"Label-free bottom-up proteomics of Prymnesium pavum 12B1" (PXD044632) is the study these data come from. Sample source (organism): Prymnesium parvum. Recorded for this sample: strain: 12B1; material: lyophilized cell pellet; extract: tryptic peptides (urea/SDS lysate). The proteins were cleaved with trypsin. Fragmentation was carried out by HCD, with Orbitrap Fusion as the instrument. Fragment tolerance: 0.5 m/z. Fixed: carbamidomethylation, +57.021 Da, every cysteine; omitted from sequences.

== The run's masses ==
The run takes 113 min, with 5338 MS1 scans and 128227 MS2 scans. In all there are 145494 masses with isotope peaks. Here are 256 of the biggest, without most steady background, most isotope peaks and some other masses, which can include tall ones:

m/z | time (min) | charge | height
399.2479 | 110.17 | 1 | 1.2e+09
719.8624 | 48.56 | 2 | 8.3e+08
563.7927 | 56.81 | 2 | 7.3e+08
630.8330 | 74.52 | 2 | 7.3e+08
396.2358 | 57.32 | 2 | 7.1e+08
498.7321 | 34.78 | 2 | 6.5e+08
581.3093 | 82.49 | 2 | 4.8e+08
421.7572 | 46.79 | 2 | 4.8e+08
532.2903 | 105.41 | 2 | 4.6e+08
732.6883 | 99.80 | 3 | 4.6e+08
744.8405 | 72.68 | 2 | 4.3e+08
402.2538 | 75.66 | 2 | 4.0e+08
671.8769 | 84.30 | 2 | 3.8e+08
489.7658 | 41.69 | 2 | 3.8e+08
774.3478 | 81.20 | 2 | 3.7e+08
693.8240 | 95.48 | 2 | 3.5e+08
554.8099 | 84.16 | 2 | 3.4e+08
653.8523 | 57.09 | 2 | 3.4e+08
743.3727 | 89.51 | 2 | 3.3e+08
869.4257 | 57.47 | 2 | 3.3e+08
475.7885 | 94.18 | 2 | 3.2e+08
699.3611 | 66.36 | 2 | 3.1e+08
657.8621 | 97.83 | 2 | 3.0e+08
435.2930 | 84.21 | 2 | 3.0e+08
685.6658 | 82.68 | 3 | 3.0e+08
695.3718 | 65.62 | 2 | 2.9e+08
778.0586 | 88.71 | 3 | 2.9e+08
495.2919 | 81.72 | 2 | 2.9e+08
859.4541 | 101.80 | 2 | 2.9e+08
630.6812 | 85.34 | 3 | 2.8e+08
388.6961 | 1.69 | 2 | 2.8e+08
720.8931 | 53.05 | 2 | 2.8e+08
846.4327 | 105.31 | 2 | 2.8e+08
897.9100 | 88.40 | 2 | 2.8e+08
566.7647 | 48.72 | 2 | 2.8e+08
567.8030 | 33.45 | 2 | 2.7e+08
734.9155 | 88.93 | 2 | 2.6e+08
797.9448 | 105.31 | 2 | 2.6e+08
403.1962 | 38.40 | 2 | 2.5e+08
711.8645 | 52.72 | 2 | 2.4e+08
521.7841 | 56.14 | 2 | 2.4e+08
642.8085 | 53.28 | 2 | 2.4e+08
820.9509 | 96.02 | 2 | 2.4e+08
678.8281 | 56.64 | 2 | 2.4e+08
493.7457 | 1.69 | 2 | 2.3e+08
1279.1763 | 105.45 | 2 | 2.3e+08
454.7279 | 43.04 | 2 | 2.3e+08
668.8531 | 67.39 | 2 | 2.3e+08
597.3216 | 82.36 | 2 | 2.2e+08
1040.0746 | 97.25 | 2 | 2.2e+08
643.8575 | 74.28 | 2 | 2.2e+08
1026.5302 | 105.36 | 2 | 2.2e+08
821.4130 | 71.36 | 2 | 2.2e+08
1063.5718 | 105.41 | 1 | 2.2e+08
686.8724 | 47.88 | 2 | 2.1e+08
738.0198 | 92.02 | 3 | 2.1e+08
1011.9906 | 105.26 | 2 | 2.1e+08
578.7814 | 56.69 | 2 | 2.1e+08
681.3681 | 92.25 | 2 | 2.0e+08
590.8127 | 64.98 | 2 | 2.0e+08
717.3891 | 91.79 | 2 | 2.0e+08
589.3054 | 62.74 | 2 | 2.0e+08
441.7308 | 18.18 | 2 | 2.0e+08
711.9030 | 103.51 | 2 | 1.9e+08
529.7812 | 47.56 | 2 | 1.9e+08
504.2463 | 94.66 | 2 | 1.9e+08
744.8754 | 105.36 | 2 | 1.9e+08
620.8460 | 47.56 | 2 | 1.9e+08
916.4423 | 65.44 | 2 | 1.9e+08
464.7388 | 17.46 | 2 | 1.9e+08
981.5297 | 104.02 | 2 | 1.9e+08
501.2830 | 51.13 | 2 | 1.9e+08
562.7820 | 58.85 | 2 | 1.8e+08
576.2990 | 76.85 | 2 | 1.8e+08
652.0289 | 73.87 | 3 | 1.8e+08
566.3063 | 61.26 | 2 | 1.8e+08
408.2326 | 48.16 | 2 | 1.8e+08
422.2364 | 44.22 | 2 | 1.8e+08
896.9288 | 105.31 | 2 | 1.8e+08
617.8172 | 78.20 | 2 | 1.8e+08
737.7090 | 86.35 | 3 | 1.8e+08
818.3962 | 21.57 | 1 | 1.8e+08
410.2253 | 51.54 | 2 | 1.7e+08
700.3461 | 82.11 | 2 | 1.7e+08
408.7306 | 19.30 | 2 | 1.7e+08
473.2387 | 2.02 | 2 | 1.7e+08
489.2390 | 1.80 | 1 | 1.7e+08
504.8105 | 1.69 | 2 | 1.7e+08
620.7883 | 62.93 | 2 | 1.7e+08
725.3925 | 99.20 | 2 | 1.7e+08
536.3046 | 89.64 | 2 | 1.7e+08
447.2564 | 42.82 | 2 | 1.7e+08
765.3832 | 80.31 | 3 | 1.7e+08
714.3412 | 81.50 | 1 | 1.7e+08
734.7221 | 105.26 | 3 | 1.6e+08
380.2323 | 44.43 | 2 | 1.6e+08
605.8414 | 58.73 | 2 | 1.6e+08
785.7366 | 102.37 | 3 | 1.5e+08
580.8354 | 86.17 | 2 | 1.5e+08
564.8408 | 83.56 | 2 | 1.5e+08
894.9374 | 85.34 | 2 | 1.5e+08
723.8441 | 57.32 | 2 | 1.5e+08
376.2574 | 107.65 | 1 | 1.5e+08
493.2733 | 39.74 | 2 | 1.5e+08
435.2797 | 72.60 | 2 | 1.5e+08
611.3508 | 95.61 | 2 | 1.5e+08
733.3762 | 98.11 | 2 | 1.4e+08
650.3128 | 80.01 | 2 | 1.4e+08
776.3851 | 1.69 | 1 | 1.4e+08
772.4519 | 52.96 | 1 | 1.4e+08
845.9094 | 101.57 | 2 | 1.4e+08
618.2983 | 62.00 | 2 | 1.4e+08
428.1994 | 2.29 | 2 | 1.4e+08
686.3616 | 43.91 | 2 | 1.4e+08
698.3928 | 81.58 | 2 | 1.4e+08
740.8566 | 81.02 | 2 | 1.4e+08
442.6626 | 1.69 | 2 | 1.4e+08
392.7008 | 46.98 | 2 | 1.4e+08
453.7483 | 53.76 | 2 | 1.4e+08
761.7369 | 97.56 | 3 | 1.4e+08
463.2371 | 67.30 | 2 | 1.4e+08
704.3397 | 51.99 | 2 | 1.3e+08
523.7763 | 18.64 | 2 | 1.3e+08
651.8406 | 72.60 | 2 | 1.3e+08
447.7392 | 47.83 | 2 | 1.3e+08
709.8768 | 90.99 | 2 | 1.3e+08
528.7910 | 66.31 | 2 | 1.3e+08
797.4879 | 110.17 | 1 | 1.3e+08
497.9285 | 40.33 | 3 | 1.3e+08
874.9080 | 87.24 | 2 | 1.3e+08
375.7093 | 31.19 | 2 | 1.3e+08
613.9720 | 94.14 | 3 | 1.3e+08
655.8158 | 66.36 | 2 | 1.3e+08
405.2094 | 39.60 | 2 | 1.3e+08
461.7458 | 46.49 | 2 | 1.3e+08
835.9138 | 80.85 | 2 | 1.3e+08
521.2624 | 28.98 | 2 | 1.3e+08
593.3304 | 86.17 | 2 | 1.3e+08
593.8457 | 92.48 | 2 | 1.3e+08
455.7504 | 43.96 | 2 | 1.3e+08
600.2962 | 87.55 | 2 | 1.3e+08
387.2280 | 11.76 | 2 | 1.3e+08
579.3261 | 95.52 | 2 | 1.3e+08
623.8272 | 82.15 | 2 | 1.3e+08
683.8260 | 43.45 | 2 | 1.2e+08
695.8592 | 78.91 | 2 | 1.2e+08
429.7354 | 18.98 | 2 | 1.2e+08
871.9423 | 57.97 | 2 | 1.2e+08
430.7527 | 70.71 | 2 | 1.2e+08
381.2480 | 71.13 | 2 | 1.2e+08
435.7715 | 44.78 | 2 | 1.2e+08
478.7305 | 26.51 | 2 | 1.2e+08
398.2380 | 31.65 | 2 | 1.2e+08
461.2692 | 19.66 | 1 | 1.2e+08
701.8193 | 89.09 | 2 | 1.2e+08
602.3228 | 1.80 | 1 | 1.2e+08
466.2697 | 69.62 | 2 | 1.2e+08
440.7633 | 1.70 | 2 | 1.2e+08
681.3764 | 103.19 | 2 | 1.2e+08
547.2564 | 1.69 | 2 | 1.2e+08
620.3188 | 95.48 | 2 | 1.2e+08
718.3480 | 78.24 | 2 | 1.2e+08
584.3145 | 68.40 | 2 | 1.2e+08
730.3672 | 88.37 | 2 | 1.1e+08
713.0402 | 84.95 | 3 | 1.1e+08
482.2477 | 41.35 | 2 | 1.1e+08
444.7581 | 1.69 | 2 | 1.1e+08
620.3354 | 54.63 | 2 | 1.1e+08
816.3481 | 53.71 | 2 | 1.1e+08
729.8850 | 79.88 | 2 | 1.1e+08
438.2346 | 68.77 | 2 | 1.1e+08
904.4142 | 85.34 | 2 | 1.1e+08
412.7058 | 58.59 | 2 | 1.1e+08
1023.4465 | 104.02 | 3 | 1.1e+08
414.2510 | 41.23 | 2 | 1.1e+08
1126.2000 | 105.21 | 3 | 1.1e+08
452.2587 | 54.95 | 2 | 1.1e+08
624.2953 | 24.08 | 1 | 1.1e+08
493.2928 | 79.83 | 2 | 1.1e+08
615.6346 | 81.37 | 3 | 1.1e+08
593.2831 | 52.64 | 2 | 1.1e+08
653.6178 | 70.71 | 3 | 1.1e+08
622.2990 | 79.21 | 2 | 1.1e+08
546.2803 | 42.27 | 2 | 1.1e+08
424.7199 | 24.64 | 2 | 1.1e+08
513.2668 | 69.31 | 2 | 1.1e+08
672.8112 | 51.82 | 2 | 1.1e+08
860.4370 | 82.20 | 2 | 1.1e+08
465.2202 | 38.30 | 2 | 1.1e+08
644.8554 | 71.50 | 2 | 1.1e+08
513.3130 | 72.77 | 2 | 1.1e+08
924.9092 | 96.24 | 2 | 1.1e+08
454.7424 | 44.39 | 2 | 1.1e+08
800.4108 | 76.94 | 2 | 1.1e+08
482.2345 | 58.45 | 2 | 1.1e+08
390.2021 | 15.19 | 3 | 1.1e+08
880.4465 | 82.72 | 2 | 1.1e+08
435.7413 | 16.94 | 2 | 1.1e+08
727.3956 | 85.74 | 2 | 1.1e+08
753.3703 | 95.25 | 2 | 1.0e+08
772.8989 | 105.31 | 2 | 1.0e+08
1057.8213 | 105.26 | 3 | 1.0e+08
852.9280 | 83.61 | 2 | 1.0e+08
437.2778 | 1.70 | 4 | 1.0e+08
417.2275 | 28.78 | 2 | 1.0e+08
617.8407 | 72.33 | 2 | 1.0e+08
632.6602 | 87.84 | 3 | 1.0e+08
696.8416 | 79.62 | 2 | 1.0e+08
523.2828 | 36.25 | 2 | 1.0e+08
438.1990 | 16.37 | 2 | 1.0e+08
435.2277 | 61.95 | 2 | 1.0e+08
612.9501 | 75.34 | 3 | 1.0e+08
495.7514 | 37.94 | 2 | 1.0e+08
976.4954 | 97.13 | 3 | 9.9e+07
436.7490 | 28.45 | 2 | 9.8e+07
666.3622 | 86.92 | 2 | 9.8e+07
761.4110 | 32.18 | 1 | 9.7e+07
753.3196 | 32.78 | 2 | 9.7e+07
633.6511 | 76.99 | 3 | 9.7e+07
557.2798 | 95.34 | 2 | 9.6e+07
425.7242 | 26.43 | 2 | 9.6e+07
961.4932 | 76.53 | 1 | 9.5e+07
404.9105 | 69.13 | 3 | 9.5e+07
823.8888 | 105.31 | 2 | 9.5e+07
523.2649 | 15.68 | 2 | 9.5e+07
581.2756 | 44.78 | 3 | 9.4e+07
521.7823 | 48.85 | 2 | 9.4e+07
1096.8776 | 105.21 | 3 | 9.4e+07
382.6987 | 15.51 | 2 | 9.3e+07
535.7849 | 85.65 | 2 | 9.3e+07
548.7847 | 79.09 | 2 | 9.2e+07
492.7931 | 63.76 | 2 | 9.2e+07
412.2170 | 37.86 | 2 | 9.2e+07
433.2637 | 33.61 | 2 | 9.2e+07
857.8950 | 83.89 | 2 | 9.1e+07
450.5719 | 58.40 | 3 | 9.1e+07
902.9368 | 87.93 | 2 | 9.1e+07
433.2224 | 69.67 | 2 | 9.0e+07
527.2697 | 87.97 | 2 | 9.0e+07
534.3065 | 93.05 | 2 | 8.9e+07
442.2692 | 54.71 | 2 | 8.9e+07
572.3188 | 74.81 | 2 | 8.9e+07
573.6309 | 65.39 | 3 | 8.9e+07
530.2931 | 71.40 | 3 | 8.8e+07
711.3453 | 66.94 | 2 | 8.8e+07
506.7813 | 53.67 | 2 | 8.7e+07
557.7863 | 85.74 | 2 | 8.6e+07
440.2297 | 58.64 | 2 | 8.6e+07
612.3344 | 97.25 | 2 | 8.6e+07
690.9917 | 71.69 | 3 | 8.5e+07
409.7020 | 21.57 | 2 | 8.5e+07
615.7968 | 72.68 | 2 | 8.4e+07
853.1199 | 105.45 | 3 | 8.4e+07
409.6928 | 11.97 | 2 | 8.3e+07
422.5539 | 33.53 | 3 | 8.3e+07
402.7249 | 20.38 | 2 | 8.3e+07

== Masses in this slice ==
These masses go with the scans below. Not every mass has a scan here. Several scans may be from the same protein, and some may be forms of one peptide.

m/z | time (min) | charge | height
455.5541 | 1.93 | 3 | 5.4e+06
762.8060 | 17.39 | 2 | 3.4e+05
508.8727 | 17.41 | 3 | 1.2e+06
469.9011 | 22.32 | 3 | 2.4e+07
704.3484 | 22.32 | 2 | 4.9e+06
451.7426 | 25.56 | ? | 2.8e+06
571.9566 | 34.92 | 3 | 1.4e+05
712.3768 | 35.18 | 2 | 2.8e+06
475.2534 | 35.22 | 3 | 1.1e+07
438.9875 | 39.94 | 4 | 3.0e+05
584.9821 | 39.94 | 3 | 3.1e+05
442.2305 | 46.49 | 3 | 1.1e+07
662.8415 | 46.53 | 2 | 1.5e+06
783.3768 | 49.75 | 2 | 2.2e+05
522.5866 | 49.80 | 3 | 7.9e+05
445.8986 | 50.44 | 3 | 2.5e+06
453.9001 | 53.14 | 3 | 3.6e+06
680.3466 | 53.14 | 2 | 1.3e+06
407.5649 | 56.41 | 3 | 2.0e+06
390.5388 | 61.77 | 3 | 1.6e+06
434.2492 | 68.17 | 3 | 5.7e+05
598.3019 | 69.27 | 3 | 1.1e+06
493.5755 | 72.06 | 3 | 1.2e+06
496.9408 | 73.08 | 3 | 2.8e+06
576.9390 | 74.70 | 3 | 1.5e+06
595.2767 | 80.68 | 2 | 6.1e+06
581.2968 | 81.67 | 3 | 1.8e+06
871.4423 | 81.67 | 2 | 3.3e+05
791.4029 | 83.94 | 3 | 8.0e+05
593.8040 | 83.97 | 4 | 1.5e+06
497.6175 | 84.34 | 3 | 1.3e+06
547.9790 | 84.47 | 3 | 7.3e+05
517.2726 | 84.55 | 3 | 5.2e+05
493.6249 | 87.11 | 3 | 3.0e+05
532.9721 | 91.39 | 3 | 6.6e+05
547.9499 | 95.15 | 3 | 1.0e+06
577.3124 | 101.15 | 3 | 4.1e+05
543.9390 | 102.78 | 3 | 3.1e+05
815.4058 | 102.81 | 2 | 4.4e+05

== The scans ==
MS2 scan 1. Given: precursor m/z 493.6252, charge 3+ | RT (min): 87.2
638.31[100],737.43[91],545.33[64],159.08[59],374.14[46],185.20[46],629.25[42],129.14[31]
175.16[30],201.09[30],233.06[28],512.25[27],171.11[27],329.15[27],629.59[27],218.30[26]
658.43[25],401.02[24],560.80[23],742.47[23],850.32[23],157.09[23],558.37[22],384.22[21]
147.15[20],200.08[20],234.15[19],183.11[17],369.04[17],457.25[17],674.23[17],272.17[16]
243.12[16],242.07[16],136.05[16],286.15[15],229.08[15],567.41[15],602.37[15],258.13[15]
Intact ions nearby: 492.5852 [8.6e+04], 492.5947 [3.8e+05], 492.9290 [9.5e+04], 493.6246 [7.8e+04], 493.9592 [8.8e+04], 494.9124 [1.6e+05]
Fragment annotation: 147.15 (y1), 218.30 (y2), 159.08 (y3(2+)), 374.14 (y4), 558.37 (y6), 629.25 (y7), 742.47 (y8), 638.31 (b6), 737.43 (b7), 850.32 (b8), 129.14 (y1-18), 200.08 (y2-18), 201.09 (y2-17)
Candidates, best first: {"APRPSEVLAALGVAK": "99%"}
From: Uncharacterized protein (AB1Y20_023624, A0AB34JE83)

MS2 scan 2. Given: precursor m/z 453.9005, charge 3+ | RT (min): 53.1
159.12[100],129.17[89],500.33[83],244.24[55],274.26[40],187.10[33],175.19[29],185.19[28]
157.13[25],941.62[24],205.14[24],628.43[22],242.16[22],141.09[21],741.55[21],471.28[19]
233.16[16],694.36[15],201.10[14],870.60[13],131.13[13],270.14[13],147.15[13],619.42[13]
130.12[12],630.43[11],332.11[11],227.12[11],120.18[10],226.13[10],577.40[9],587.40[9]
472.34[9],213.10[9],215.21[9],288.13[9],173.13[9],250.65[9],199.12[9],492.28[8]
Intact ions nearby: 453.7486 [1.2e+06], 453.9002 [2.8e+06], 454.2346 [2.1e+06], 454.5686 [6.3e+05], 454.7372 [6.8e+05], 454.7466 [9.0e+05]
Fragment annotation: 175.19 (y1), 274.26 (y2), 500.33 (y4), 628.43 (y5), 741.55 (y6), 870.60 (y7), 941.62 (y8), 471.28 (y8(2+)), 587.40 (y10(2+)), 187.10 (b2), 288.13 (b3), 619.42 (b6), 157.13 (y1-18), 270.14 (b3-18), 159.12 (a2)
Candidates, best first: {"DATMAELKPEVR": "99%"}
From: FKBP3 basic tilted helix bundle domain-containing protein (AB1Y20_006610, A0AB34J193)

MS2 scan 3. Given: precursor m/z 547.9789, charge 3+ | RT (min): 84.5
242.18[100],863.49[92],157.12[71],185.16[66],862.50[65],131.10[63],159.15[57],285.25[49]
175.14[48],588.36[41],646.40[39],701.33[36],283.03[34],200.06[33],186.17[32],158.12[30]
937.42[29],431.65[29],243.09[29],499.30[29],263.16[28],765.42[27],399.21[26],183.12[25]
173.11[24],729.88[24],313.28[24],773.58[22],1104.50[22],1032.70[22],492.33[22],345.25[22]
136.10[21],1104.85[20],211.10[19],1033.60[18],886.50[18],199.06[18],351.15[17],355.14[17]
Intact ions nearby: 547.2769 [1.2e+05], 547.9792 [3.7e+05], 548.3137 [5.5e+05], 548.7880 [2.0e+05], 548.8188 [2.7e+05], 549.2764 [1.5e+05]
Fragment annotation: 175.14 (y1), 765.42 (y6), 862.50 (y7), 431.65 (y7(2+)), 1032.70 (y9), 345.25 (y9(3+)), 701.33 (y13(2+)), 729.88 (y14(2+)), 185.16 (b2), 242.18 (b3), 313.28 (b4), 285.25 (a4), 157.12 (a2 or y1-18), 1033.60 (y9 isotope)
Candidates, best first: {"LAGAIIAGLPAKDFER": "90%"}
From: Probable acetate kinase (AB1Y20_007935, A0AB34IU47)

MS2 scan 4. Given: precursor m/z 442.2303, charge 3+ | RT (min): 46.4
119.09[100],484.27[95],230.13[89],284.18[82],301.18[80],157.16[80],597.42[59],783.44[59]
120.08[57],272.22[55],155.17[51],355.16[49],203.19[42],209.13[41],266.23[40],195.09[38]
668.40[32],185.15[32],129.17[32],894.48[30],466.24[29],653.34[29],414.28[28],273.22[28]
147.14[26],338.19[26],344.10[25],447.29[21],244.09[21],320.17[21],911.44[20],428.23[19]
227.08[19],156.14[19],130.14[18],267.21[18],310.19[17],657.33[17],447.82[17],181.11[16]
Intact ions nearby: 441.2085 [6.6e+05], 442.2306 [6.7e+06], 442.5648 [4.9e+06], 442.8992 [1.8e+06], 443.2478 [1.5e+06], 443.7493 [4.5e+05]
Fragment annotation: 147.14 (y1), 284.18 (y2), 355.16 (y3), 484.27 (y4), 597.42 (y5), 668.40 (y6), 783.44 (y7), 911.44 (y8), 230.13 (b2), 301.18 (b3), 414.28 (b4), 657.33 (b6), 129.17 (y1-18), 266.23 (y2-18), 338.19 (y3-17), 466.24 (y4-18), 894.48 (y8-17), 447.29 (y8-18(2+)), 320.17 (b6-18(2+))
Candidates, best first: {"TQALQDAIEAHK": "99%"}
From: Thioredoxin domain-containing protein (AB1Y20_008236, A0AB34IWA8)

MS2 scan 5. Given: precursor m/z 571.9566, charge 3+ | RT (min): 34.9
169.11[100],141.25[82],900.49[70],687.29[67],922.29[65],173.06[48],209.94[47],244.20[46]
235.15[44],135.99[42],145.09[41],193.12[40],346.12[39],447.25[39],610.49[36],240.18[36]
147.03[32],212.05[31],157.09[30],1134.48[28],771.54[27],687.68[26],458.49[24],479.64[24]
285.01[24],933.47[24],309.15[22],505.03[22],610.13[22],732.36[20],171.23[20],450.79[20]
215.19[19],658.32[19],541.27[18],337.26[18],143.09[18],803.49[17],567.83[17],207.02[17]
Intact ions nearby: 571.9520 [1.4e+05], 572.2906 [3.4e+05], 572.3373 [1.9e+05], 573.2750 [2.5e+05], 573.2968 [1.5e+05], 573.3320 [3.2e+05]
Fragment annotation: 732.36 (y6), 803.49 (y7), 900.49 (y8), 450.79 (y8(2+)), 1134.48 (y10), 567.83 (y10(2+)), 687.29 (y13(2+)), 771.54 (y15(2+)), 173.06 (b2), 171.23 (b4(2+)), 157.09 (y1-18), 447.25 (b10-18(2+)), 145.09 (a2)
Candidates, best first: {"TAPAPAAPHPASENLNR": "90%"}
From: CSC1/OSCA1-like 7TM region domain-containing protein (AB1Y20_001684, A0AB34KCC9)

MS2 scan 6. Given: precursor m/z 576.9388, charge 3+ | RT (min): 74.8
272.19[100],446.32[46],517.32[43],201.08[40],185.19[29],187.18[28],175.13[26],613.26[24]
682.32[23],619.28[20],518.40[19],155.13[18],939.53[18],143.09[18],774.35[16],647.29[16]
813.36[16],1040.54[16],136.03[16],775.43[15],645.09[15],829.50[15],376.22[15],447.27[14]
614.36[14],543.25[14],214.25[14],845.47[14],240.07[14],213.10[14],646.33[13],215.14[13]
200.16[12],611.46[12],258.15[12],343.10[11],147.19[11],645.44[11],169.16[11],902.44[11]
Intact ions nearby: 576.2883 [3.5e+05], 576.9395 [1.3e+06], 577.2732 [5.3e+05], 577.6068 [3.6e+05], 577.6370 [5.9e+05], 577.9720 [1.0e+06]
Fragment annotation: 175.13 (y1), 446.32 (y4), 517.32 (y5), 645.44 (y6), 774.35 (y7), 845.47 (y8), 829.50 (y17(2+)), 143.09 (b2), 214.25 (b3), 343.10 (b4), 613.26 (b7), 813.36 (b9), 543.25 (b12(2+)), 447.27 (y4 isotope), 518.40 (y5 isotope)
Candidates, best first: {"AAAEQAAAEAAEQAAAER": "99%"}
From: Rab-GAP TBC domain-containing protein (AB1Y20_022268, A0AB34JGK5)

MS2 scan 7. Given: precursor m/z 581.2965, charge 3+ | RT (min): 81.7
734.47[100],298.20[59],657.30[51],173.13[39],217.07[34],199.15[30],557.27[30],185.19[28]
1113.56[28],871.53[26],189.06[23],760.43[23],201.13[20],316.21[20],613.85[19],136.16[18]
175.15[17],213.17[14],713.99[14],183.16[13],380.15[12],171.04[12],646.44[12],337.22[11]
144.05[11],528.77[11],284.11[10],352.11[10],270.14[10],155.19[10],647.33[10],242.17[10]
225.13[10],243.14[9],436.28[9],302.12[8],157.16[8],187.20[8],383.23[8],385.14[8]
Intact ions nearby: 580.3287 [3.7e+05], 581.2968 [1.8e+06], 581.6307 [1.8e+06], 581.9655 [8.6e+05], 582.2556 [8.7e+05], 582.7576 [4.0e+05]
Fragment annotation: 175.15 (y1), 734.47 (y6), 528.77 (y10(2+)), 1113.56 (y11), 557.27 (y11(2+)), 613.85 (y12(2+)), 657.30 (y13(2+)), 713.99 (y14(2+)), 217.07 (b2), 316.21 (b3), 157.16 (y1-18), 199.15 (b2-18), 298.20 (b3-18), 189.06 (a2), 436.28 (b10(2+) or y7(2+)), 871.53 (y7 or b10)
Candidates, best first: {"DTVLSLGGGAHPSEVFR": "99%"}
From: oligopeptidase A (AB1Y20_021400, A0AB34JI59)

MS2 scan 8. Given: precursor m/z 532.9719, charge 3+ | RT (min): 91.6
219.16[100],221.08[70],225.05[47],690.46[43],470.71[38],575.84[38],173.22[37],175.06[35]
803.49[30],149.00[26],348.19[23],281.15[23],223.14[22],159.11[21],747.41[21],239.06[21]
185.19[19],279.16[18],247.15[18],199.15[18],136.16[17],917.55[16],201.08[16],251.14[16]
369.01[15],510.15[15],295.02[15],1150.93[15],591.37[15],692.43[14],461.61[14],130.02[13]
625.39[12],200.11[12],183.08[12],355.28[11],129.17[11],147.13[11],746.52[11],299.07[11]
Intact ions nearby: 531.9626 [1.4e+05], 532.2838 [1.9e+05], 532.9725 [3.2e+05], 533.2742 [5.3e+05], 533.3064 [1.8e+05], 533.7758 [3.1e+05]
Fragment annotation: 175.06 (y1), 591.37 (y5), 690.46 (y6), 803.49 (y7), 470.71 (y8(2+)), 575.84 (y10(2+)), 625.39 (y11(2+)), 247.15 (b2), 348.19 (b3), 219.16 (a2)
Candidates, best first: {"FVTVPLHLVSSIER": "99%"}
From: Sodium/calcium exchanger membrane region domain-containing protein (AB1Y20_000070, A0AB34K4D0)

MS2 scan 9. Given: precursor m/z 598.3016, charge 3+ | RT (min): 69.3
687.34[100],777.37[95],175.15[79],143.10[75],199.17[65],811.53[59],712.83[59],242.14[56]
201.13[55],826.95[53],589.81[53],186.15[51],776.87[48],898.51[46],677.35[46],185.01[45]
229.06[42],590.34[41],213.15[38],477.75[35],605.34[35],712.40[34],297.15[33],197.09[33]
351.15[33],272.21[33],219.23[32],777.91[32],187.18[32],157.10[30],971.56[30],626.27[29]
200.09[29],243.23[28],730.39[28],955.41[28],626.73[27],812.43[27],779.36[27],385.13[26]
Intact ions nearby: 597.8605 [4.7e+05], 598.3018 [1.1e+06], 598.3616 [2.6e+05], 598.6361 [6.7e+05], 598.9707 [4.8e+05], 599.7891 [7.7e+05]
Fragment annotation: none
Candidates, best first: none found

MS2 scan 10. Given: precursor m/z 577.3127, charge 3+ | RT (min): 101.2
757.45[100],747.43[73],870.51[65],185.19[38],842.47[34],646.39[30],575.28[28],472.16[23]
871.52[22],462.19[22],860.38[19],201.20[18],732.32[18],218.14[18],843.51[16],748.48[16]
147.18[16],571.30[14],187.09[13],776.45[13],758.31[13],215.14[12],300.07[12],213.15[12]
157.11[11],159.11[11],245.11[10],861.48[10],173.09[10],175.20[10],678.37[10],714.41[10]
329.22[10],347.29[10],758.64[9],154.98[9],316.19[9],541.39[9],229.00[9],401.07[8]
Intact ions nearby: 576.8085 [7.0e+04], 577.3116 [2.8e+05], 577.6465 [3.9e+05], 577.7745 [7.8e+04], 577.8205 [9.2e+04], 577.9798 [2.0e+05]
Fragment annotation: 147.18 (y1), 218.14 (y2), 347.29 (y3), 462.19 (y4), 575.28 (y5), 646.39 (y6), 747.43 (y7), 860.38 (y8), 472.16 (b4), 571.30 (b5), 870.51 (b8), 678.37 (y13-18(2+)), 329.22 (a3 or y3-18), 842.47 (y8-18 or a8), 748.48 (y7 isotope), 861.48 (y8 isotope), 871.52 (b8 isotope)
Candidates, best first: {"LRSDVEGILTAIDEAK": "99%"}
From: ATP-grasp domain-containing protein (AB1Y20_018302, A0AB34JRC0)

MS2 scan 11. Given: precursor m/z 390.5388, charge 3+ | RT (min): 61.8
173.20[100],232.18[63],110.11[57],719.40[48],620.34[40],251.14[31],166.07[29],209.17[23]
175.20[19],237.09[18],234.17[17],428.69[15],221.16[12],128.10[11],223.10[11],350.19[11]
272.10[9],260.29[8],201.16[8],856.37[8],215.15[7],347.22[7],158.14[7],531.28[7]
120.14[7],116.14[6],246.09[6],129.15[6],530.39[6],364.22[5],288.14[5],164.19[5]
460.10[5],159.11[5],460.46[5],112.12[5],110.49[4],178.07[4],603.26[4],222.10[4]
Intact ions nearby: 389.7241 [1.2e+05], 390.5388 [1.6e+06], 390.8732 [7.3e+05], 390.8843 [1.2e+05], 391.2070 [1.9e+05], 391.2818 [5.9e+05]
Fragment annotation: 175.20 (y1), 232.18 (y2), 347.22 (y3), 620.34 (y5), 719.40 (y6), 856.37 (y7), 428.69 (y7(2+)), 201.16 (b2), 158.14 (y1-17), 215.15 (y2-17), 603.26 (y5-17), 173.20 (a2), 110.11 (immonium H)
Candidates, best first: {"SLIHVCLDGR": "99%"}
From: phosphoglycerate mutase (2,3-diphosphoglycerate-independent) (AB1Y20_001712, A0AB34KCV0)

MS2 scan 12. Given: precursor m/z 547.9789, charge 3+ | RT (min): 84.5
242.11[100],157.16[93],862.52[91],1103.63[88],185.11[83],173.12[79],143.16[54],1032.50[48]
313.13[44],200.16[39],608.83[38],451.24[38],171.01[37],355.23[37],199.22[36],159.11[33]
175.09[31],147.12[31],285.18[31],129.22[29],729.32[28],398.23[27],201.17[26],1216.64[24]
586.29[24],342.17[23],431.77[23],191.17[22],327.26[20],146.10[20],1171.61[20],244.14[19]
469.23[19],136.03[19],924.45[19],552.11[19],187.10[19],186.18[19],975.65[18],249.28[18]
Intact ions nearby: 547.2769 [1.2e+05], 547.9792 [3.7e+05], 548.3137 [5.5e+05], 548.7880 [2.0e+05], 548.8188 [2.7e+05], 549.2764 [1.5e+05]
Same precursor as scan 3 and at about the same time. Recurring here: scan 3's b2, b3, b4, y1, y7, y7(2+) and y9.
Fragment annotation: 175.09 (y1), 451.24 (y3), 862.52 (y7), 431.77 (y7(2+)), 975.65 (y8), 1032.50 (y9), 1103.63 (y10), 552.11 (y10(2+)), 1216.64 (y11), 608.83 (y11(2+)), 729.32 (y14(2+)), 185.11 (b2), 242.11 (b3), 313.13 (b4), 285.18 (a4), 398.23 (a5), 157.16 (a2 or y1-18)
Candidates, best first: {"LAGAIIAGLPAKDFER": "99%"}
From: Probable acetate kinase (AB1Y20_007935, A0AB34IU47)

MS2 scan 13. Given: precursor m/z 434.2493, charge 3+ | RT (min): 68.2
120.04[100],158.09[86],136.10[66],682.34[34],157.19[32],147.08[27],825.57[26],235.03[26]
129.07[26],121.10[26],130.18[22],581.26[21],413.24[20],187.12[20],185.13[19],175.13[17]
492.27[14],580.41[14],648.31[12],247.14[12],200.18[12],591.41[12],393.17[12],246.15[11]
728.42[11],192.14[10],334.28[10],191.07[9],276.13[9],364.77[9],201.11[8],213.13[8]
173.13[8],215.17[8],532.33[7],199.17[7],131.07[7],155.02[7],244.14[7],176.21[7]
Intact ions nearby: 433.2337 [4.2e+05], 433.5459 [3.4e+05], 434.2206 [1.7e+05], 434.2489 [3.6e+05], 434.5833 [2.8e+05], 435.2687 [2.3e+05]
Fragment annotation: 147.08 (y1), 246.15 (y2), 393.17 (y3), 492.27 (y4), 591.41 (y5), 728.42 (y6), 364.77 (y6(2+)), 825.57 (y7), 413.24 (y7(2+)), 276.13 (y7(3+)), 185.13 (b2), 129.07 (y1-18), 157.19 (a2), 120.04 (immonium F), 136.10 (immonium Y)
Candidates, best first: {"LAGAYPHVVFVK": "99%"}
From: Thioredoxin domain-containing protein (AB1Y20_021831, A0AB34JMF6)

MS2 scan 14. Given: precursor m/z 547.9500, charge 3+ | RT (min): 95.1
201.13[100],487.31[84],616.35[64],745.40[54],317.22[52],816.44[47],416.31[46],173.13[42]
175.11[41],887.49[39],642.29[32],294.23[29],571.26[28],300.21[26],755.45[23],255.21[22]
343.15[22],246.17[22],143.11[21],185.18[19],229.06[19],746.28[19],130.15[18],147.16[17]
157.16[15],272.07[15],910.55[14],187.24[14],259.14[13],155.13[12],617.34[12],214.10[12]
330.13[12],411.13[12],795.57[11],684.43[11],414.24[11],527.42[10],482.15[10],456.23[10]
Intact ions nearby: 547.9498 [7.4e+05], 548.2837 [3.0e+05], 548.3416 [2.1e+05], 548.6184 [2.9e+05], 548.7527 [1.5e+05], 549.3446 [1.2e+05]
Fragment annotation: 175.11 (y1), 246.17 (y2), 317.22 (y3), 416.31 (y4), 487.31 (y5), 616.35 (y6), 745.40 (y7), 816.44 (y8), 887.49 (y9), 201.13 (b2), 300.21 (b3), 571.26 (b6), 642.29 (b7), 755.45 (b8), 157.16 (y1-18), 527.42 (y11-18(2+)), 411.13 (b4-18), 482.15 (b5-18), 173.13 (a2), 617.34 (y6 isotope), 746.28 (y7 isotope)
Candidates, best first: {"AEVEAAALAAEEAVAAR": "99%"}
From: protochlorophyllide reductase (AB1Y20_004743, A0AB34IZP1)

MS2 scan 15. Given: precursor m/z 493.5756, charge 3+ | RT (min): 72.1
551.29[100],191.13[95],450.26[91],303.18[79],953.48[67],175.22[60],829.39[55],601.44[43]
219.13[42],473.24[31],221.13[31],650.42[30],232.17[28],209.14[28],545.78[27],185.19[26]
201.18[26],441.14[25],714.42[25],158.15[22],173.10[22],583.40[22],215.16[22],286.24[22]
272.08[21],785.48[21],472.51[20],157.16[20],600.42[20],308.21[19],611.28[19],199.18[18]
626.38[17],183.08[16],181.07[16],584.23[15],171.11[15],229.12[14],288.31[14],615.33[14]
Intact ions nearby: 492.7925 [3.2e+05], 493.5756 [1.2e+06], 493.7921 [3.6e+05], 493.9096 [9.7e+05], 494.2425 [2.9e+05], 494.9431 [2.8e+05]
Fragment annotation: 175.22 (y1), 232.17 (y2), 303.18 (y3), 450.26 (y4), 551.29 (y5), 650.42 (y6), 953.48 (y9), 545.78 (y10(2+)), 219.13 (b2), 583.40 (b6), 714.42 (b7), 829.39 (b8), 157.16 (y1-18), 158.15 (y1-17), 215.16 (y2-17), 286.24 (y3-17), 201.18 (b2-18), 615.33 (b12-18(2+)), 191.13 (a2)
Candidates, best first: {"AFVAHGMDVTFAGR": "99%"}
From: ATP-grasp domain-containing protein (AB1Y20_018302, A0AB34JRC0)

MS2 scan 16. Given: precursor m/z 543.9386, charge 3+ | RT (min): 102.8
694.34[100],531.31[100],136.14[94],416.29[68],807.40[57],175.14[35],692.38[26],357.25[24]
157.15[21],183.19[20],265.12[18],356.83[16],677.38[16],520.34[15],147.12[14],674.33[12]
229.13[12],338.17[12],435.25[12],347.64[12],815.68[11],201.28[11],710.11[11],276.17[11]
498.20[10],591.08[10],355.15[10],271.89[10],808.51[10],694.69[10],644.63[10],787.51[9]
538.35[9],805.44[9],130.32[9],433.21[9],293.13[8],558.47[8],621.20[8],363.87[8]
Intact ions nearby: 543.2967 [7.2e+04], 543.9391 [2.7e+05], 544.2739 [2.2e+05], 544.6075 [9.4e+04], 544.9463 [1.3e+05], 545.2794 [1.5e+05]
Fragment annotation: 175.14 (y1), 416.29 (y3), 531.31 (y4), 694.34 (y5), 807.40 (y6), 338.17 (b3), 677.38 (y5-17), 147.12 (a2), 157.15 (y1-18 or b2-18), 136.14 (immonium Y), 808.51 (y6 isotope)
Candidates, best first: {"SSYEAATLLYDLQR": "98%"}
From: Probable acetate kinase (AB1Y20_007935, A0AB34IU47)

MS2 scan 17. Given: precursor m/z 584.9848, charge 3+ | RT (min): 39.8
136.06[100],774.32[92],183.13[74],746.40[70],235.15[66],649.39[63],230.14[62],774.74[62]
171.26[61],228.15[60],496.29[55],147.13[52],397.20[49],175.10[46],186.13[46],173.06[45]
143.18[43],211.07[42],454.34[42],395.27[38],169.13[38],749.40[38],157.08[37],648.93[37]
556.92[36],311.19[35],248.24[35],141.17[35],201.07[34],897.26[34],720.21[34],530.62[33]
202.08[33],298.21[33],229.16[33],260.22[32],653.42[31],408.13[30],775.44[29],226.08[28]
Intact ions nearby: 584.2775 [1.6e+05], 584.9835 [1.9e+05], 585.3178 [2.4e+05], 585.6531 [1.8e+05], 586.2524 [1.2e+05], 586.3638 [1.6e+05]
Fragment annotation: 147.13 (y1), 248.24 (y2), 774.32 (y8), 556.92 (y11(2+)), 648.93 (y13(2+)), 228.15 (b3)
Candidates, best first: {"GAVTQPSPLKPVGGESTK": "90%"}
From: Uncharacterized protein (AB1Y20_016558, A0AB34IDW2)

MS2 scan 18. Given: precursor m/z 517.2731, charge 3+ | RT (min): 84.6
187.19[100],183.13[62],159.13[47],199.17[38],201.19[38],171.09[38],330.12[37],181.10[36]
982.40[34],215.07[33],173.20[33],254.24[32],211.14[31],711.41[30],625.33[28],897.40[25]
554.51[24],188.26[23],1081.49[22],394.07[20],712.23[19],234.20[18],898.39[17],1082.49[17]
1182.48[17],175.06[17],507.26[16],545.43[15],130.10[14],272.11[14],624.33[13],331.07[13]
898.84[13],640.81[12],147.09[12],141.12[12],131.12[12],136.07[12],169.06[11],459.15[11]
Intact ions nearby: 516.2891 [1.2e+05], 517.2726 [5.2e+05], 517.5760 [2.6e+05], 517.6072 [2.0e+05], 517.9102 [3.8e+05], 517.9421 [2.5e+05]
Fragment annotation: 175.06 (y1), 272.11 (y2), 624.33 (y6), 711.41 (y7), 897.40 (y8), 554.51 (y10(2+)), 215.07 (b2), 330.12 (b3), 254.24 (y2-18), 545.43 (y10-18(2+)), 187.19 (a2), 625.33 (a6), 159.13 (immonium W), 898.39 (y8 isotope)
Candidates, best first: {"TLDIPLWSGSAHPR": "99%"}
From: BD-FAE-like domain-containing protein (AB1Y20_002973, A0AB34JCY0)

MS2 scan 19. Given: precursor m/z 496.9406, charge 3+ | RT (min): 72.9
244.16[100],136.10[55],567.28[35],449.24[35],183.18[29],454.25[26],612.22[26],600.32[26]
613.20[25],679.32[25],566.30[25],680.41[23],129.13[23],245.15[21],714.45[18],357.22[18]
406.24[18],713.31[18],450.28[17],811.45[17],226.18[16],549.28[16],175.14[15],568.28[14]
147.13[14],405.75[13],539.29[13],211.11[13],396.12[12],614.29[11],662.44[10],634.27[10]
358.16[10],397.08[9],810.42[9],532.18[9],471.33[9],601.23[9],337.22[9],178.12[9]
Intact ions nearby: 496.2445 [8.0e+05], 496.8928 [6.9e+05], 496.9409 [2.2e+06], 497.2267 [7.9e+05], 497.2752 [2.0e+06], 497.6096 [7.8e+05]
Fragment annotation: 147.13 (y1), 244.16 (y2), 357.22 (y3), 471.33 (y4), 600.32 (y5), 713.31 (y6), 810.42 (y7), 406.24 (y7(2+)), 396.12 (b4), 566.30 (b6), 679.32 (b7), 567.28 (b11(2+)), 129.13 (y1-18), 226.18 (y2-18), 454.25 (y4-17), 549.28 (b6-17), 601.23 (y5 isotope)
Candidates, best first: {"NSGHIGLPLENIPK": "99%"}
From: Chromatin target of PRMT1 protein C-terminal domain-containing protein (AB1Y20_019569, A0AB34JUH0)

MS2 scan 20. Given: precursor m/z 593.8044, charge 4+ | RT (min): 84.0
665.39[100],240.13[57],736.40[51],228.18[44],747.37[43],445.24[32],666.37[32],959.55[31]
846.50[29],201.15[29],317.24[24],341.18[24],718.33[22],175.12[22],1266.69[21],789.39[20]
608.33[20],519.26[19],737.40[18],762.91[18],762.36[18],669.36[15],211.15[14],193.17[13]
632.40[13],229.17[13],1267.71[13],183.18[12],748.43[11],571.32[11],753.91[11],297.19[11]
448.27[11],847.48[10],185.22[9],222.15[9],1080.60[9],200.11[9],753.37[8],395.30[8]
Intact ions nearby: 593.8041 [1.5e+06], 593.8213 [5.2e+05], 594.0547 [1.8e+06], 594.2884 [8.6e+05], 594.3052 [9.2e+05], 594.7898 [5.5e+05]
Fragment annotation: 175.12 (y1), 317.24 (y3), 445.24 (y4), 608.33 (y5), 665.39 (y6), 736.40 (y7), 632.40 (y12(2+)), 669.36 (b12(2+)), 762.36 (b14(2+)), 228.18 (y2-18), 718.33 (y7-18), 240.13 (b2-18), 753.37 (b14-18(2+)), 666.37 (y6 isotope), 737.40 (y7 isotope)
Candidates, best first: {"EKPAKPTLEDLDADLAGYQAAR": "99%"}
From: Chromatin target of PRMT1 protein C-terminal domain-containing protein (AB1Y20_019569, A0AB34JUH0)

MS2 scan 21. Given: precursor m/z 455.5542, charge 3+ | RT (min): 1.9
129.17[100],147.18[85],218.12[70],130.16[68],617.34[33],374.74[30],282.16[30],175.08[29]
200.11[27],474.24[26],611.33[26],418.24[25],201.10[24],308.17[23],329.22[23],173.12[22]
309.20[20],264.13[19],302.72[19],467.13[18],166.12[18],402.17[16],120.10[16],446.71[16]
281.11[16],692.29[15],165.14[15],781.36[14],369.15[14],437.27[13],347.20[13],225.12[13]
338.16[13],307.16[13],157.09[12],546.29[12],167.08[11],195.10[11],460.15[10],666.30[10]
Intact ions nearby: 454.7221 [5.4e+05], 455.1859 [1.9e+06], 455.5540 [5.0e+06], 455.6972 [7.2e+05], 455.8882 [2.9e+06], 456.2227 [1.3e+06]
Fragment annotation: 175.08 (y1), 418.24 (y7(2+)), 157.09 (b2), 129.17 (a2), 374.74 (y6(2+) or b7(2+)), 617.34 (y5 or b6)
Candidates, best first: {"GVMLESMEAELR": "80%", "DHGKTYDSIEAK with an M+1 precursor": "10%"}
Different peptides fit this precursor.
From: ATPase F1/V1/A1 complex alpha/beta subunit nucleotide-binding domain-containing protein (AB1Y20_011074, A0AB34INF8), if the peptide is right

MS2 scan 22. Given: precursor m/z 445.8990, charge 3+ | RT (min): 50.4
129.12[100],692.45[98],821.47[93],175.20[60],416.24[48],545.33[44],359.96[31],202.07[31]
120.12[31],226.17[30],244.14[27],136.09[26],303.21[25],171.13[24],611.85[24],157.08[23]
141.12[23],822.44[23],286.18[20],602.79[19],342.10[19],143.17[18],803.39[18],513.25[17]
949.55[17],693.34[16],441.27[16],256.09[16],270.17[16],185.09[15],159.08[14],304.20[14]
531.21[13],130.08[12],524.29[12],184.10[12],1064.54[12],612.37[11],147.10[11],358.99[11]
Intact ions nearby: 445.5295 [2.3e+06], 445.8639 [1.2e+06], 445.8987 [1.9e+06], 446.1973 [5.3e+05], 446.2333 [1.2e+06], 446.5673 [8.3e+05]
Fragment annotation: 175.20 (y1), 303.21 (y2), 416.24 (y3), 545.33 (y4), 692.45 (y5), 821.47 (y6), 949.55 (y7), 1064.54 (y8), 611.85 (y10(2+)), 171.13 (b2), 157.08 (y1-18), 286.18 (y2-17), 803.39 (y6-18), 602.79 (y10-18(2+)), 143.17 (a2), 244.14 (a3), 120.12 (immonium F), 693.34 (y5 isotope), 822.44 (y6 isotope)
Candidates, best first: {"LGTDKEFEIQR": "99%"}
From: Uncharacterized protein (AB1Y20_020027, A0AB34JTE3)

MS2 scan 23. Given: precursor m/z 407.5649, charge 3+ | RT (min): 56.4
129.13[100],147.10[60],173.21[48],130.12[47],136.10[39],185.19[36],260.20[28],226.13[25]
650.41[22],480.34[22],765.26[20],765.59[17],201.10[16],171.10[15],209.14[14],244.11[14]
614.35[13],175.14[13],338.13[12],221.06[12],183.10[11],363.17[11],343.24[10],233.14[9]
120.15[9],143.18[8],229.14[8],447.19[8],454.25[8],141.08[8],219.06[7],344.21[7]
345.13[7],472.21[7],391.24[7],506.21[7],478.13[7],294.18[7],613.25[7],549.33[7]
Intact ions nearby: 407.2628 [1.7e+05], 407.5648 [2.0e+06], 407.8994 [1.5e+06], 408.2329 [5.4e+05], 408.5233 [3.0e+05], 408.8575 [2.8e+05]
Fragment annotation: 147.10 (y1), 260.20 (y2), 480.34 (y4), 650.41 (y6), 447.19 (y8(2+)), 229.14 (b4(2+)), 129.13 (y1-18), 472.21 (b9-18(2+)), 185.19 (a2), 136.10 (immonium Y)
Candidates, best first: {"VLDKDGLGYIK": "99%"}
From: EF-hand domain-containing protein (AB1Y20_021297, A0AB34JHW1)

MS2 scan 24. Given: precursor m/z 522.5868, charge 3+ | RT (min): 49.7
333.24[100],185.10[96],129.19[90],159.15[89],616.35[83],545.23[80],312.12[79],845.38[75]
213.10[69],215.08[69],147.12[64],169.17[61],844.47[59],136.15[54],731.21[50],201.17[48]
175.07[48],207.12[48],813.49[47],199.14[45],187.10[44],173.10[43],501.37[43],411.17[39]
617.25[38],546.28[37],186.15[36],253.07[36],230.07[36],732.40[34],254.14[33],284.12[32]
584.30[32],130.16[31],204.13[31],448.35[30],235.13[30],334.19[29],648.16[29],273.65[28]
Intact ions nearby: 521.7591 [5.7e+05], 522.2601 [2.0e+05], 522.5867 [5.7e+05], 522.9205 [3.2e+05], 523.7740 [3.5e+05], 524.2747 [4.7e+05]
Fragment annotation: 175.07 (y1), 333.24 (y3), 448.35 (y4), 545.23 (y5), 616.35 (y6), 844.47 (y8), 584.30 (y11(2+)), 213.10 (b2), 312.12 (b3), 185.10 (a2), 284.12 (a3), 546.28 (y5 isotope)
Candidates, best first: {"DPVSSHVIDAPDGTR": "99%"}
From: PDZ domain-containing protein (AB1Y20_012217, A0AB34IQA7)

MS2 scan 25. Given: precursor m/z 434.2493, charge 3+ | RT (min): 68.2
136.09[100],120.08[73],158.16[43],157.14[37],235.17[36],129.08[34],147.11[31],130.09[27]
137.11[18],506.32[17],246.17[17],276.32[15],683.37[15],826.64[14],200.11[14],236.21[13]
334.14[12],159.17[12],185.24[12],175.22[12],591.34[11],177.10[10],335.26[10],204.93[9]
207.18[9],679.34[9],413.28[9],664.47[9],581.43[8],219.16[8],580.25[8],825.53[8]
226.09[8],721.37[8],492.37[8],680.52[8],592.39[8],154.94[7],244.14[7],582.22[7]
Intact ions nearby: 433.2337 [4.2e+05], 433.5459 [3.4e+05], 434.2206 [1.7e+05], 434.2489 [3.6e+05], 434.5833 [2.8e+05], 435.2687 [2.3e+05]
Same precursor as scan 13 and at about the same time. Shared peaks include scan 13's b2, y1, y2, y4, y5, y7 and y7(2+).
Fragment annotation: 147.11 (y1), 246.17 (y2), 492.37 (y4), 591.34 (y5), 825.53 (y7), 413.28 (y7(2+)), 185.24 (b2), 129.08 (y1-18), 157.14 (a2), 120.08 (immonium F), 136.09 (immonium Y)
Candidates, best first: {"LAGAYPHVVFVK": "99%"}
From: Thioredoxin domain-containing protein (AB1Y20_021831, A0AB34JMF6)

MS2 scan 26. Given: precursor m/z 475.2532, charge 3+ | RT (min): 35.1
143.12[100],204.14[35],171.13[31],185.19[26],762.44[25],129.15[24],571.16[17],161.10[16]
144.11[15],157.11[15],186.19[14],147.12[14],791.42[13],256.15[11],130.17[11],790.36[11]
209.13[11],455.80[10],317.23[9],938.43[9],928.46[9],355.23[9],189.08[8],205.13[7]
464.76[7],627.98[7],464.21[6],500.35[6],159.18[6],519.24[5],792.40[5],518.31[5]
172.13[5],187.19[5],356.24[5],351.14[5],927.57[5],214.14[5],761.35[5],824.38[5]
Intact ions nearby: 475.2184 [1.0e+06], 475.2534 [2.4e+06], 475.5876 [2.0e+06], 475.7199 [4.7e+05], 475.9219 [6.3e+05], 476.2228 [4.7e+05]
Fragment annotation: 147.12 (y1), 204.14 (y2), 317.23 (y3), 159.18 (y3(2+)), 790.36 (y7), 927.57 (y8), 464.21 (y8(2+)), 571.16 (y11(2+)), 171.13 (b2), 355.23 (b4), 129.15 (y1-18), 143.12 (a2), 256.15 (a3)
Candidates, best first: {"AVIAAAHTDEQIGK": "99%"}
From: phosphoglycerate mutase (2,3-diphosphoglycerate-independent) (AB1Y20_001712, A0AB34KCV0)

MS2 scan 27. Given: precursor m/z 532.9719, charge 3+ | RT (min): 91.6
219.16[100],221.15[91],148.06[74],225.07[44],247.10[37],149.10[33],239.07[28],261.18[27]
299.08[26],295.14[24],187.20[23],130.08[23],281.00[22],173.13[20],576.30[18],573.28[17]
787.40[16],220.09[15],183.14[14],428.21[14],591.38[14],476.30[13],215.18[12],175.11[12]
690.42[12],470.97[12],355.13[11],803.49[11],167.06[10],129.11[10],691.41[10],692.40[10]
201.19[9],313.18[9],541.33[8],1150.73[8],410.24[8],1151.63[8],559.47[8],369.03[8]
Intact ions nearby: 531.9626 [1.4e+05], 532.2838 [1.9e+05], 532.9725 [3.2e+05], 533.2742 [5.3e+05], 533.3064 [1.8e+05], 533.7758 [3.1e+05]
The same precursor as scan 8 and at about the same time. Shared peaks include scan 8's b2, y1, y5, y6, y7, y8(2+) and y10(2+).
Fragment annotation: 175.11 (y1), 591.38 (y5), 690.42 (y6), 803.49 (y7), 470.97 (y8(2+)), 1150.73 (y10), 576.30 (y10(2+)), 247.10 (b2), 573.28 (y5-18), 219.16 (a2)
Candidates, best first: {"FVTVPLHLVSSIER": "99%"}
From: Sodium/calcium exchanger membrane region domain-containing protein (AB1Y20_000070, A0AB34K4D0)

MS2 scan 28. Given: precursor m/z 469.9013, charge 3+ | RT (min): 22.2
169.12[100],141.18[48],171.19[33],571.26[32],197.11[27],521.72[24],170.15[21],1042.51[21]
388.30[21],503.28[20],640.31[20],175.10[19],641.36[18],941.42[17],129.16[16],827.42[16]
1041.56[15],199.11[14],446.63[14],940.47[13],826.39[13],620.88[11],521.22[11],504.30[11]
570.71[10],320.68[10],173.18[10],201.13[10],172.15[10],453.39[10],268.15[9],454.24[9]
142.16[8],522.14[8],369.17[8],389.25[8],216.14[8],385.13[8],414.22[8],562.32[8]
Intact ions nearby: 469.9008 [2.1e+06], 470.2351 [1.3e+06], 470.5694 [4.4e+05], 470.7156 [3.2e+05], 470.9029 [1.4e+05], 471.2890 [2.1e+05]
Fragment annotation: 175.10 (y1), 388.30 (y3), 503.28 (y4), 640.31 (y5), 826.39 (y7), 940.47 (y8), 1041.56 (y9), 521.72 (y9(2+)), 571.26 (y10(2+)), 446.63 (y12(3+)), 169.12 (b2), 268.15 (b3), 453.39 (b9(2+)), 141.18 (a2), 389.25 (y3 isotope)
Candidates, best first: {"APVVTNGEHDVNR": "99%"}
From: Uncharacterized protein (AB1Y20_020110, A0AB34JU89)

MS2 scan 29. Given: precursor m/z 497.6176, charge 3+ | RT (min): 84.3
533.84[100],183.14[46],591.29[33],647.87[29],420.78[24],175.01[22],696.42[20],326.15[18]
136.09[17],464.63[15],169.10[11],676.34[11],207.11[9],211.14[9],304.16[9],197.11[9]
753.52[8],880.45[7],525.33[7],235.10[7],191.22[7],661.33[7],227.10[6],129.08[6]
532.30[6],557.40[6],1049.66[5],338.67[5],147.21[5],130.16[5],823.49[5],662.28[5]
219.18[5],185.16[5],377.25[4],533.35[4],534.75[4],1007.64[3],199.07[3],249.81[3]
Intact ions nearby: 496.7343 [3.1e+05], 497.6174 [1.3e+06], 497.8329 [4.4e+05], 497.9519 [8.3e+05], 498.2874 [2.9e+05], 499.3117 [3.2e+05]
Fragment annotation: 175.01 (y1), 249.81 (y4(2+)), 420.78 (y6(2+)), 533.84 (y8(2+)), 591.29 (y9(2+)), 647.87 (y10(2+)), 696.42 (y11(2+)), 464.63 (y11(3+)), 197.11 (b2), 326.15 (b6(2+)), 823.49 (y6-17), 1049.66 (y8-17), 169.10 (a2)
Candidates, best first: {"VPIDPEWRPILR": "99%"}
From: Glutaredoxin domain-containing protein (AB1Y20_021570, A0AB34JKJ3)

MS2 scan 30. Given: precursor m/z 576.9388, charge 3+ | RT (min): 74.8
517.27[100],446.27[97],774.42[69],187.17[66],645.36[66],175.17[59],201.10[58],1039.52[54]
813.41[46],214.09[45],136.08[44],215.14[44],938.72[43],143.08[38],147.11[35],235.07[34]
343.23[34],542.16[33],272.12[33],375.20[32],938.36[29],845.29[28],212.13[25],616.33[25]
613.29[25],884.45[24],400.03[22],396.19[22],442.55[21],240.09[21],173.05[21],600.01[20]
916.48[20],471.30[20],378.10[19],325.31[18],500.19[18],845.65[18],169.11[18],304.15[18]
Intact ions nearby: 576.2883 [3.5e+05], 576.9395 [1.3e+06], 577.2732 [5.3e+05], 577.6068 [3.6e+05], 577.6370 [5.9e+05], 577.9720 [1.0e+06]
The same precursor as scan 6 and at about the same time. The peaks in common include scan 6's b7, b9, y1, y4, y5, y6, y7 and y8.
Fragment annotation: 175.17 (y1), 304.15 (y2), 375.20 (y3), 446.27 (y4), 517.27 (y5), 645.36 (y6), 774.42 (y7), 845.29 (y8), 916.48 (y9), 143.08 (b2), 214.09 (b3), 343.23 (b4), 471.30 (b5), 613.29 (b7), 813.41 (b9), 884.45 (b10), 442.55 (b10(2+)), 500.19 (y5-17)
Candidates, best first: {"AAAEQAAAEAAEQAAAER": "99%"}
From: Rab-GAP TBC domain-containing protein (AB1Y20_022268, A0AB34JGK5)

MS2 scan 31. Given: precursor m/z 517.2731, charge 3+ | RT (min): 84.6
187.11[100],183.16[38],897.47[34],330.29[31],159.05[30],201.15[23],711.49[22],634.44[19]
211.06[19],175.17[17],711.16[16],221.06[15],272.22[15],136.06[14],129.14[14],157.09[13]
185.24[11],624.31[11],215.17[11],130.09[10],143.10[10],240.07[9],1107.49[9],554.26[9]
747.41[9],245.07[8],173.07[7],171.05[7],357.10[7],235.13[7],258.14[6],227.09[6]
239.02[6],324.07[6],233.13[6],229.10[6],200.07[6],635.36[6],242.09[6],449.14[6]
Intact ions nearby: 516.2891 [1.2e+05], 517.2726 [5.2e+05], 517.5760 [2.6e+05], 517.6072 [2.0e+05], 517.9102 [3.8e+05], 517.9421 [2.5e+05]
The same precursor as scan 18 and at about the same time. The peaks in common include that scan's b2, b3, y1, y2, y6, y7, y8 and y10(2+).
Fragment annotation: 175.17 (y1), 272.22 (y2), 624.31 (y6), 711.49 (y7), 897.47 (y8), 449.14 (y8(2+)), 1107.49 (y10), 554.26 (y10(2+)), 215.17 (b2), 330.29 (b3), 157.09 (y1-18), 187.11 (a2), 159.05 (immonium W)
Candidates, best first: {"TLDIPLWSGSAHPR": "99%"}
From: BD-FAE-like domain-containing protein (AB1Y20_002973, A0AB34JCY0)

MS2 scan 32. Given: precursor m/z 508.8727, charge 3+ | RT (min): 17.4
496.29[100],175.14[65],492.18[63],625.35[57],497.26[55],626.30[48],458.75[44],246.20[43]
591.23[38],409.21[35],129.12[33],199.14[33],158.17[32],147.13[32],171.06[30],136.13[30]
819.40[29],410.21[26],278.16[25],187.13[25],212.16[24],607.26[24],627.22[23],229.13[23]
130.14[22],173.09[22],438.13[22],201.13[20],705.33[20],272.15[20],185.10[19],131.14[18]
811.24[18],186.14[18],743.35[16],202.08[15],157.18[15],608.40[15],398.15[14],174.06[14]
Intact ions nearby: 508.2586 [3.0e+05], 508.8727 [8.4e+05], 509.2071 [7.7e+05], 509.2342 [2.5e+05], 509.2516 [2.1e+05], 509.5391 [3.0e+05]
Fragment annotation: 175.14 (y1), 246.20 (y2), 409.21 (y3), 496.29 (y4), 625.35 (y5), 157.18 (y1-18), 229.13 (y2-17), 607.26 (y5-18), 158.17 (a2), 136.13 (immonium Y)
Candidates, best first: {"NACHGSDSAESYAR": "99%"}
From: Nucleoside diphosphate kinase-like domain-containing protein (AB1Y20_010493, A0AB34ISE4)

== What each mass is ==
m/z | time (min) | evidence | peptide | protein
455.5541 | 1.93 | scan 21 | GVMLESMEAELR (uncertain) | ATPase F1/V1/A1 complex alpha/beta subunit nucleotide-binding domain-containing protein (A0AB34INF8), if the peptide is right
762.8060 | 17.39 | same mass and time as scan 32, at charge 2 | NACHGSDSAESYAR | Nucleoside diphosphate kinase-like domain-containing protein (A0AB34ISE4)
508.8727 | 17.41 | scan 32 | NACHGSDSAESYAR | Nucleoside diphosphate kinase-like domain-containing protein (A0AB34ISE4)
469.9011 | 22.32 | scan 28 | APVVTNGEHDVNR | Uncharacterized protein (A0AB34JU89)
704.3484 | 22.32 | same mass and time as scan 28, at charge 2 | APVVTNGEHDVNR | Uncharacterized protein (A0AB34JU89)
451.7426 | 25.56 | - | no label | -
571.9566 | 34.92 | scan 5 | TAPAPAAPHPASENLNR | CSC1/OSCA1-like 7TM region domain-containing protein (A0AB34KCC9)
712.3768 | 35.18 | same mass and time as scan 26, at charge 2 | AVIAAAHTDEQIGK | phosphoglycerate mutase (2,3-diphosphoglycerate-independent) (A0AB34KCV0)
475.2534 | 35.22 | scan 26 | AVIAAAHTDEQIGK | phosphoglycerate mutase (2,3-diphosphoglycerate-independent) (A0AB34KCV0)
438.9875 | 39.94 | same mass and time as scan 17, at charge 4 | GAVTQPSPLKPVGGESTK | Uncharacterized protein (A0AB34IDW2)
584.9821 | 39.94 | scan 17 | GAVTQPSPLKPVGGESTK | Uncharacterized protein (A0AB34IDW2)
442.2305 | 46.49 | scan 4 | TQALQDAIEAHK | Thioredoxin domain-containing protein (A0AB34IWA8)
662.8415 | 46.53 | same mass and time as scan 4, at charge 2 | TQALQDAIEAHK | Thioredoxin domain-containing protein (A0AB34IWA8)
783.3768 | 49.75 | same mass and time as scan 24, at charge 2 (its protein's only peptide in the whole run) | DPVSSHVIDAPDGTR | PDZ domain-containing protein (A0AB34IQA7) (rests on one peptide)
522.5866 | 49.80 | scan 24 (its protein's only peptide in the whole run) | DPVSSHVIDAPDGTR | PDZ domain-containing protein (A0AB34IQA7) (rests on one peptide)
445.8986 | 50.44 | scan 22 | LGTDKEFEIQR | Uncharacterized protein (A0AB34JTE3)
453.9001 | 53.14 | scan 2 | DATMAELKPEVR | FKBP3 basic tilted helix bundle domain-containing protein (A0AB34J193)
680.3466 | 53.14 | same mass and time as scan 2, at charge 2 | DATMAELKPEVR | FKBP3 basic tilted helix bundle domain-containing protein (A0AB34J193)
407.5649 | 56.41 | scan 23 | VLDKDGLGYIK | EF-hand domain-containing protein (A0AB34JHW1)
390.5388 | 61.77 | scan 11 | SLIHVCLDGR | phosphoglycerate mutase (2,3-diphosphoglycerate-independent) (A0AB34KCV0)
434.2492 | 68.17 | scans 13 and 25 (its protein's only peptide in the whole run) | LAGAYPHVVFVK | Thioredoxin domain-containing protein (A0AB34JMF6) (rests on one peptide)
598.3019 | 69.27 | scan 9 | no label | -
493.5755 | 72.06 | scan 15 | AFVAHGMDVTFAGR | ATP-grasp domain-containing protein (A0AB34JRC0)
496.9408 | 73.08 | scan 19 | NSGHIGLPLENIPK | Chromatin target of PRMT1 protein C-terminal domain-containing protein (A0AB34JUH0)
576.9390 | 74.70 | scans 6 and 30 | AAAEQAAAEAAEQAAAER | Rab-GAP TBC domain-containing protein (A0AB34JGK5)
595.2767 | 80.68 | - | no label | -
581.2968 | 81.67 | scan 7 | DTVLSLGGGAHPSEVFR | oligopeptidase A (A0AB34JI59)
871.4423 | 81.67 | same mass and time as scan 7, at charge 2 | DTVLSLGGGAHPSEVFR | oligopeptidase A (A0AB34JI59)
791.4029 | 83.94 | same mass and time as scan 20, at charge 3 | EKPAKPTLEDLDADLAGYQAAR | Chromatin target of PRMT1 protein C-terminal domain-containing protein (A0AB34JUH0)
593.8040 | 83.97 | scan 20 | EKPAKPTLEDLDADLAGYQAAR | Chromatin target of PRMT1 protein C-terminal domain-containing protein (A0AB34JUH0)
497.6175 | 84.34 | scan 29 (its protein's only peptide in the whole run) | VPIDPEWRPILR | Glutaredoxin domain-containing protein (A0AB34JKJ3) (rests on one peptide)
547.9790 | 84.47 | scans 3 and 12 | LAGAIIAGLPAKDFER | Probable acetate kinase (A0AB34IU47)
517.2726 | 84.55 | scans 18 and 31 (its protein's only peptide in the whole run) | TLDIPLWSGSAHPR | BD-FAE-like domain-containing protein (A0AB34JCY0) (rests on one peptide)
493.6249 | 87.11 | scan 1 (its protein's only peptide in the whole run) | APRPSEVLAALGVAK | Uncharacterized protein (A0AB34JE83) (rests on one peptide)
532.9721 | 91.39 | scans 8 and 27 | FVTVPLHLVSSIER | Sodium/calcium exchanger membrane region domain-containing protein (A0AB34K4D0)
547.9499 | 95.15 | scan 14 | AEVEAAALAAEEAVAAR | protochlorophyllide reductase (A0AB34IZP1)
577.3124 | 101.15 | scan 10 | LRSDVEGILTAIDEAK | ATP-grasp domain-containing protein (A0AB34JRC0)
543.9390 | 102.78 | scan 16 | SSYEAATLLYDLQR | Probable acetate kinase (A0AB34IU47)
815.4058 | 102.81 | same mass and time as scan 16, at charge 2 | SSYEAATLLYDLQR | Probable acetate kinase (A0AB34IU47)

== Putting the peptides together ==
- Scans 3, 12 and 16: 2 peptides of Probable acetate kinase (AB1Y20_007935, A0AB34IU47). These scans cover residues 645-660 and 799-812 of its 1197 residues.
- Scans 10 and 15: 2 peptides of ATP-grasp domain-containing protein (AB1Y20_018302, A0AB34JRC0). These scans cover residues 207-220 and 511-526 of its 613 residues.
- Scans 11 and 26: 2 peptides of phosphoglycerate mutase (2,3-diphosphoglycerate-independent) (AB1Y20_001712, A0AB34KCV0). These scans cover residues 144-153 and 410-423 of its 509 residues.
- Scans 19 and 20: 2 peptides of Chromatin target of PRMT1 protein C-terminal domain-containing protein (AB1Y20_019569, A0AB34JUH0). These scans cover residues 56-69 and 107-128 of its 138 residues.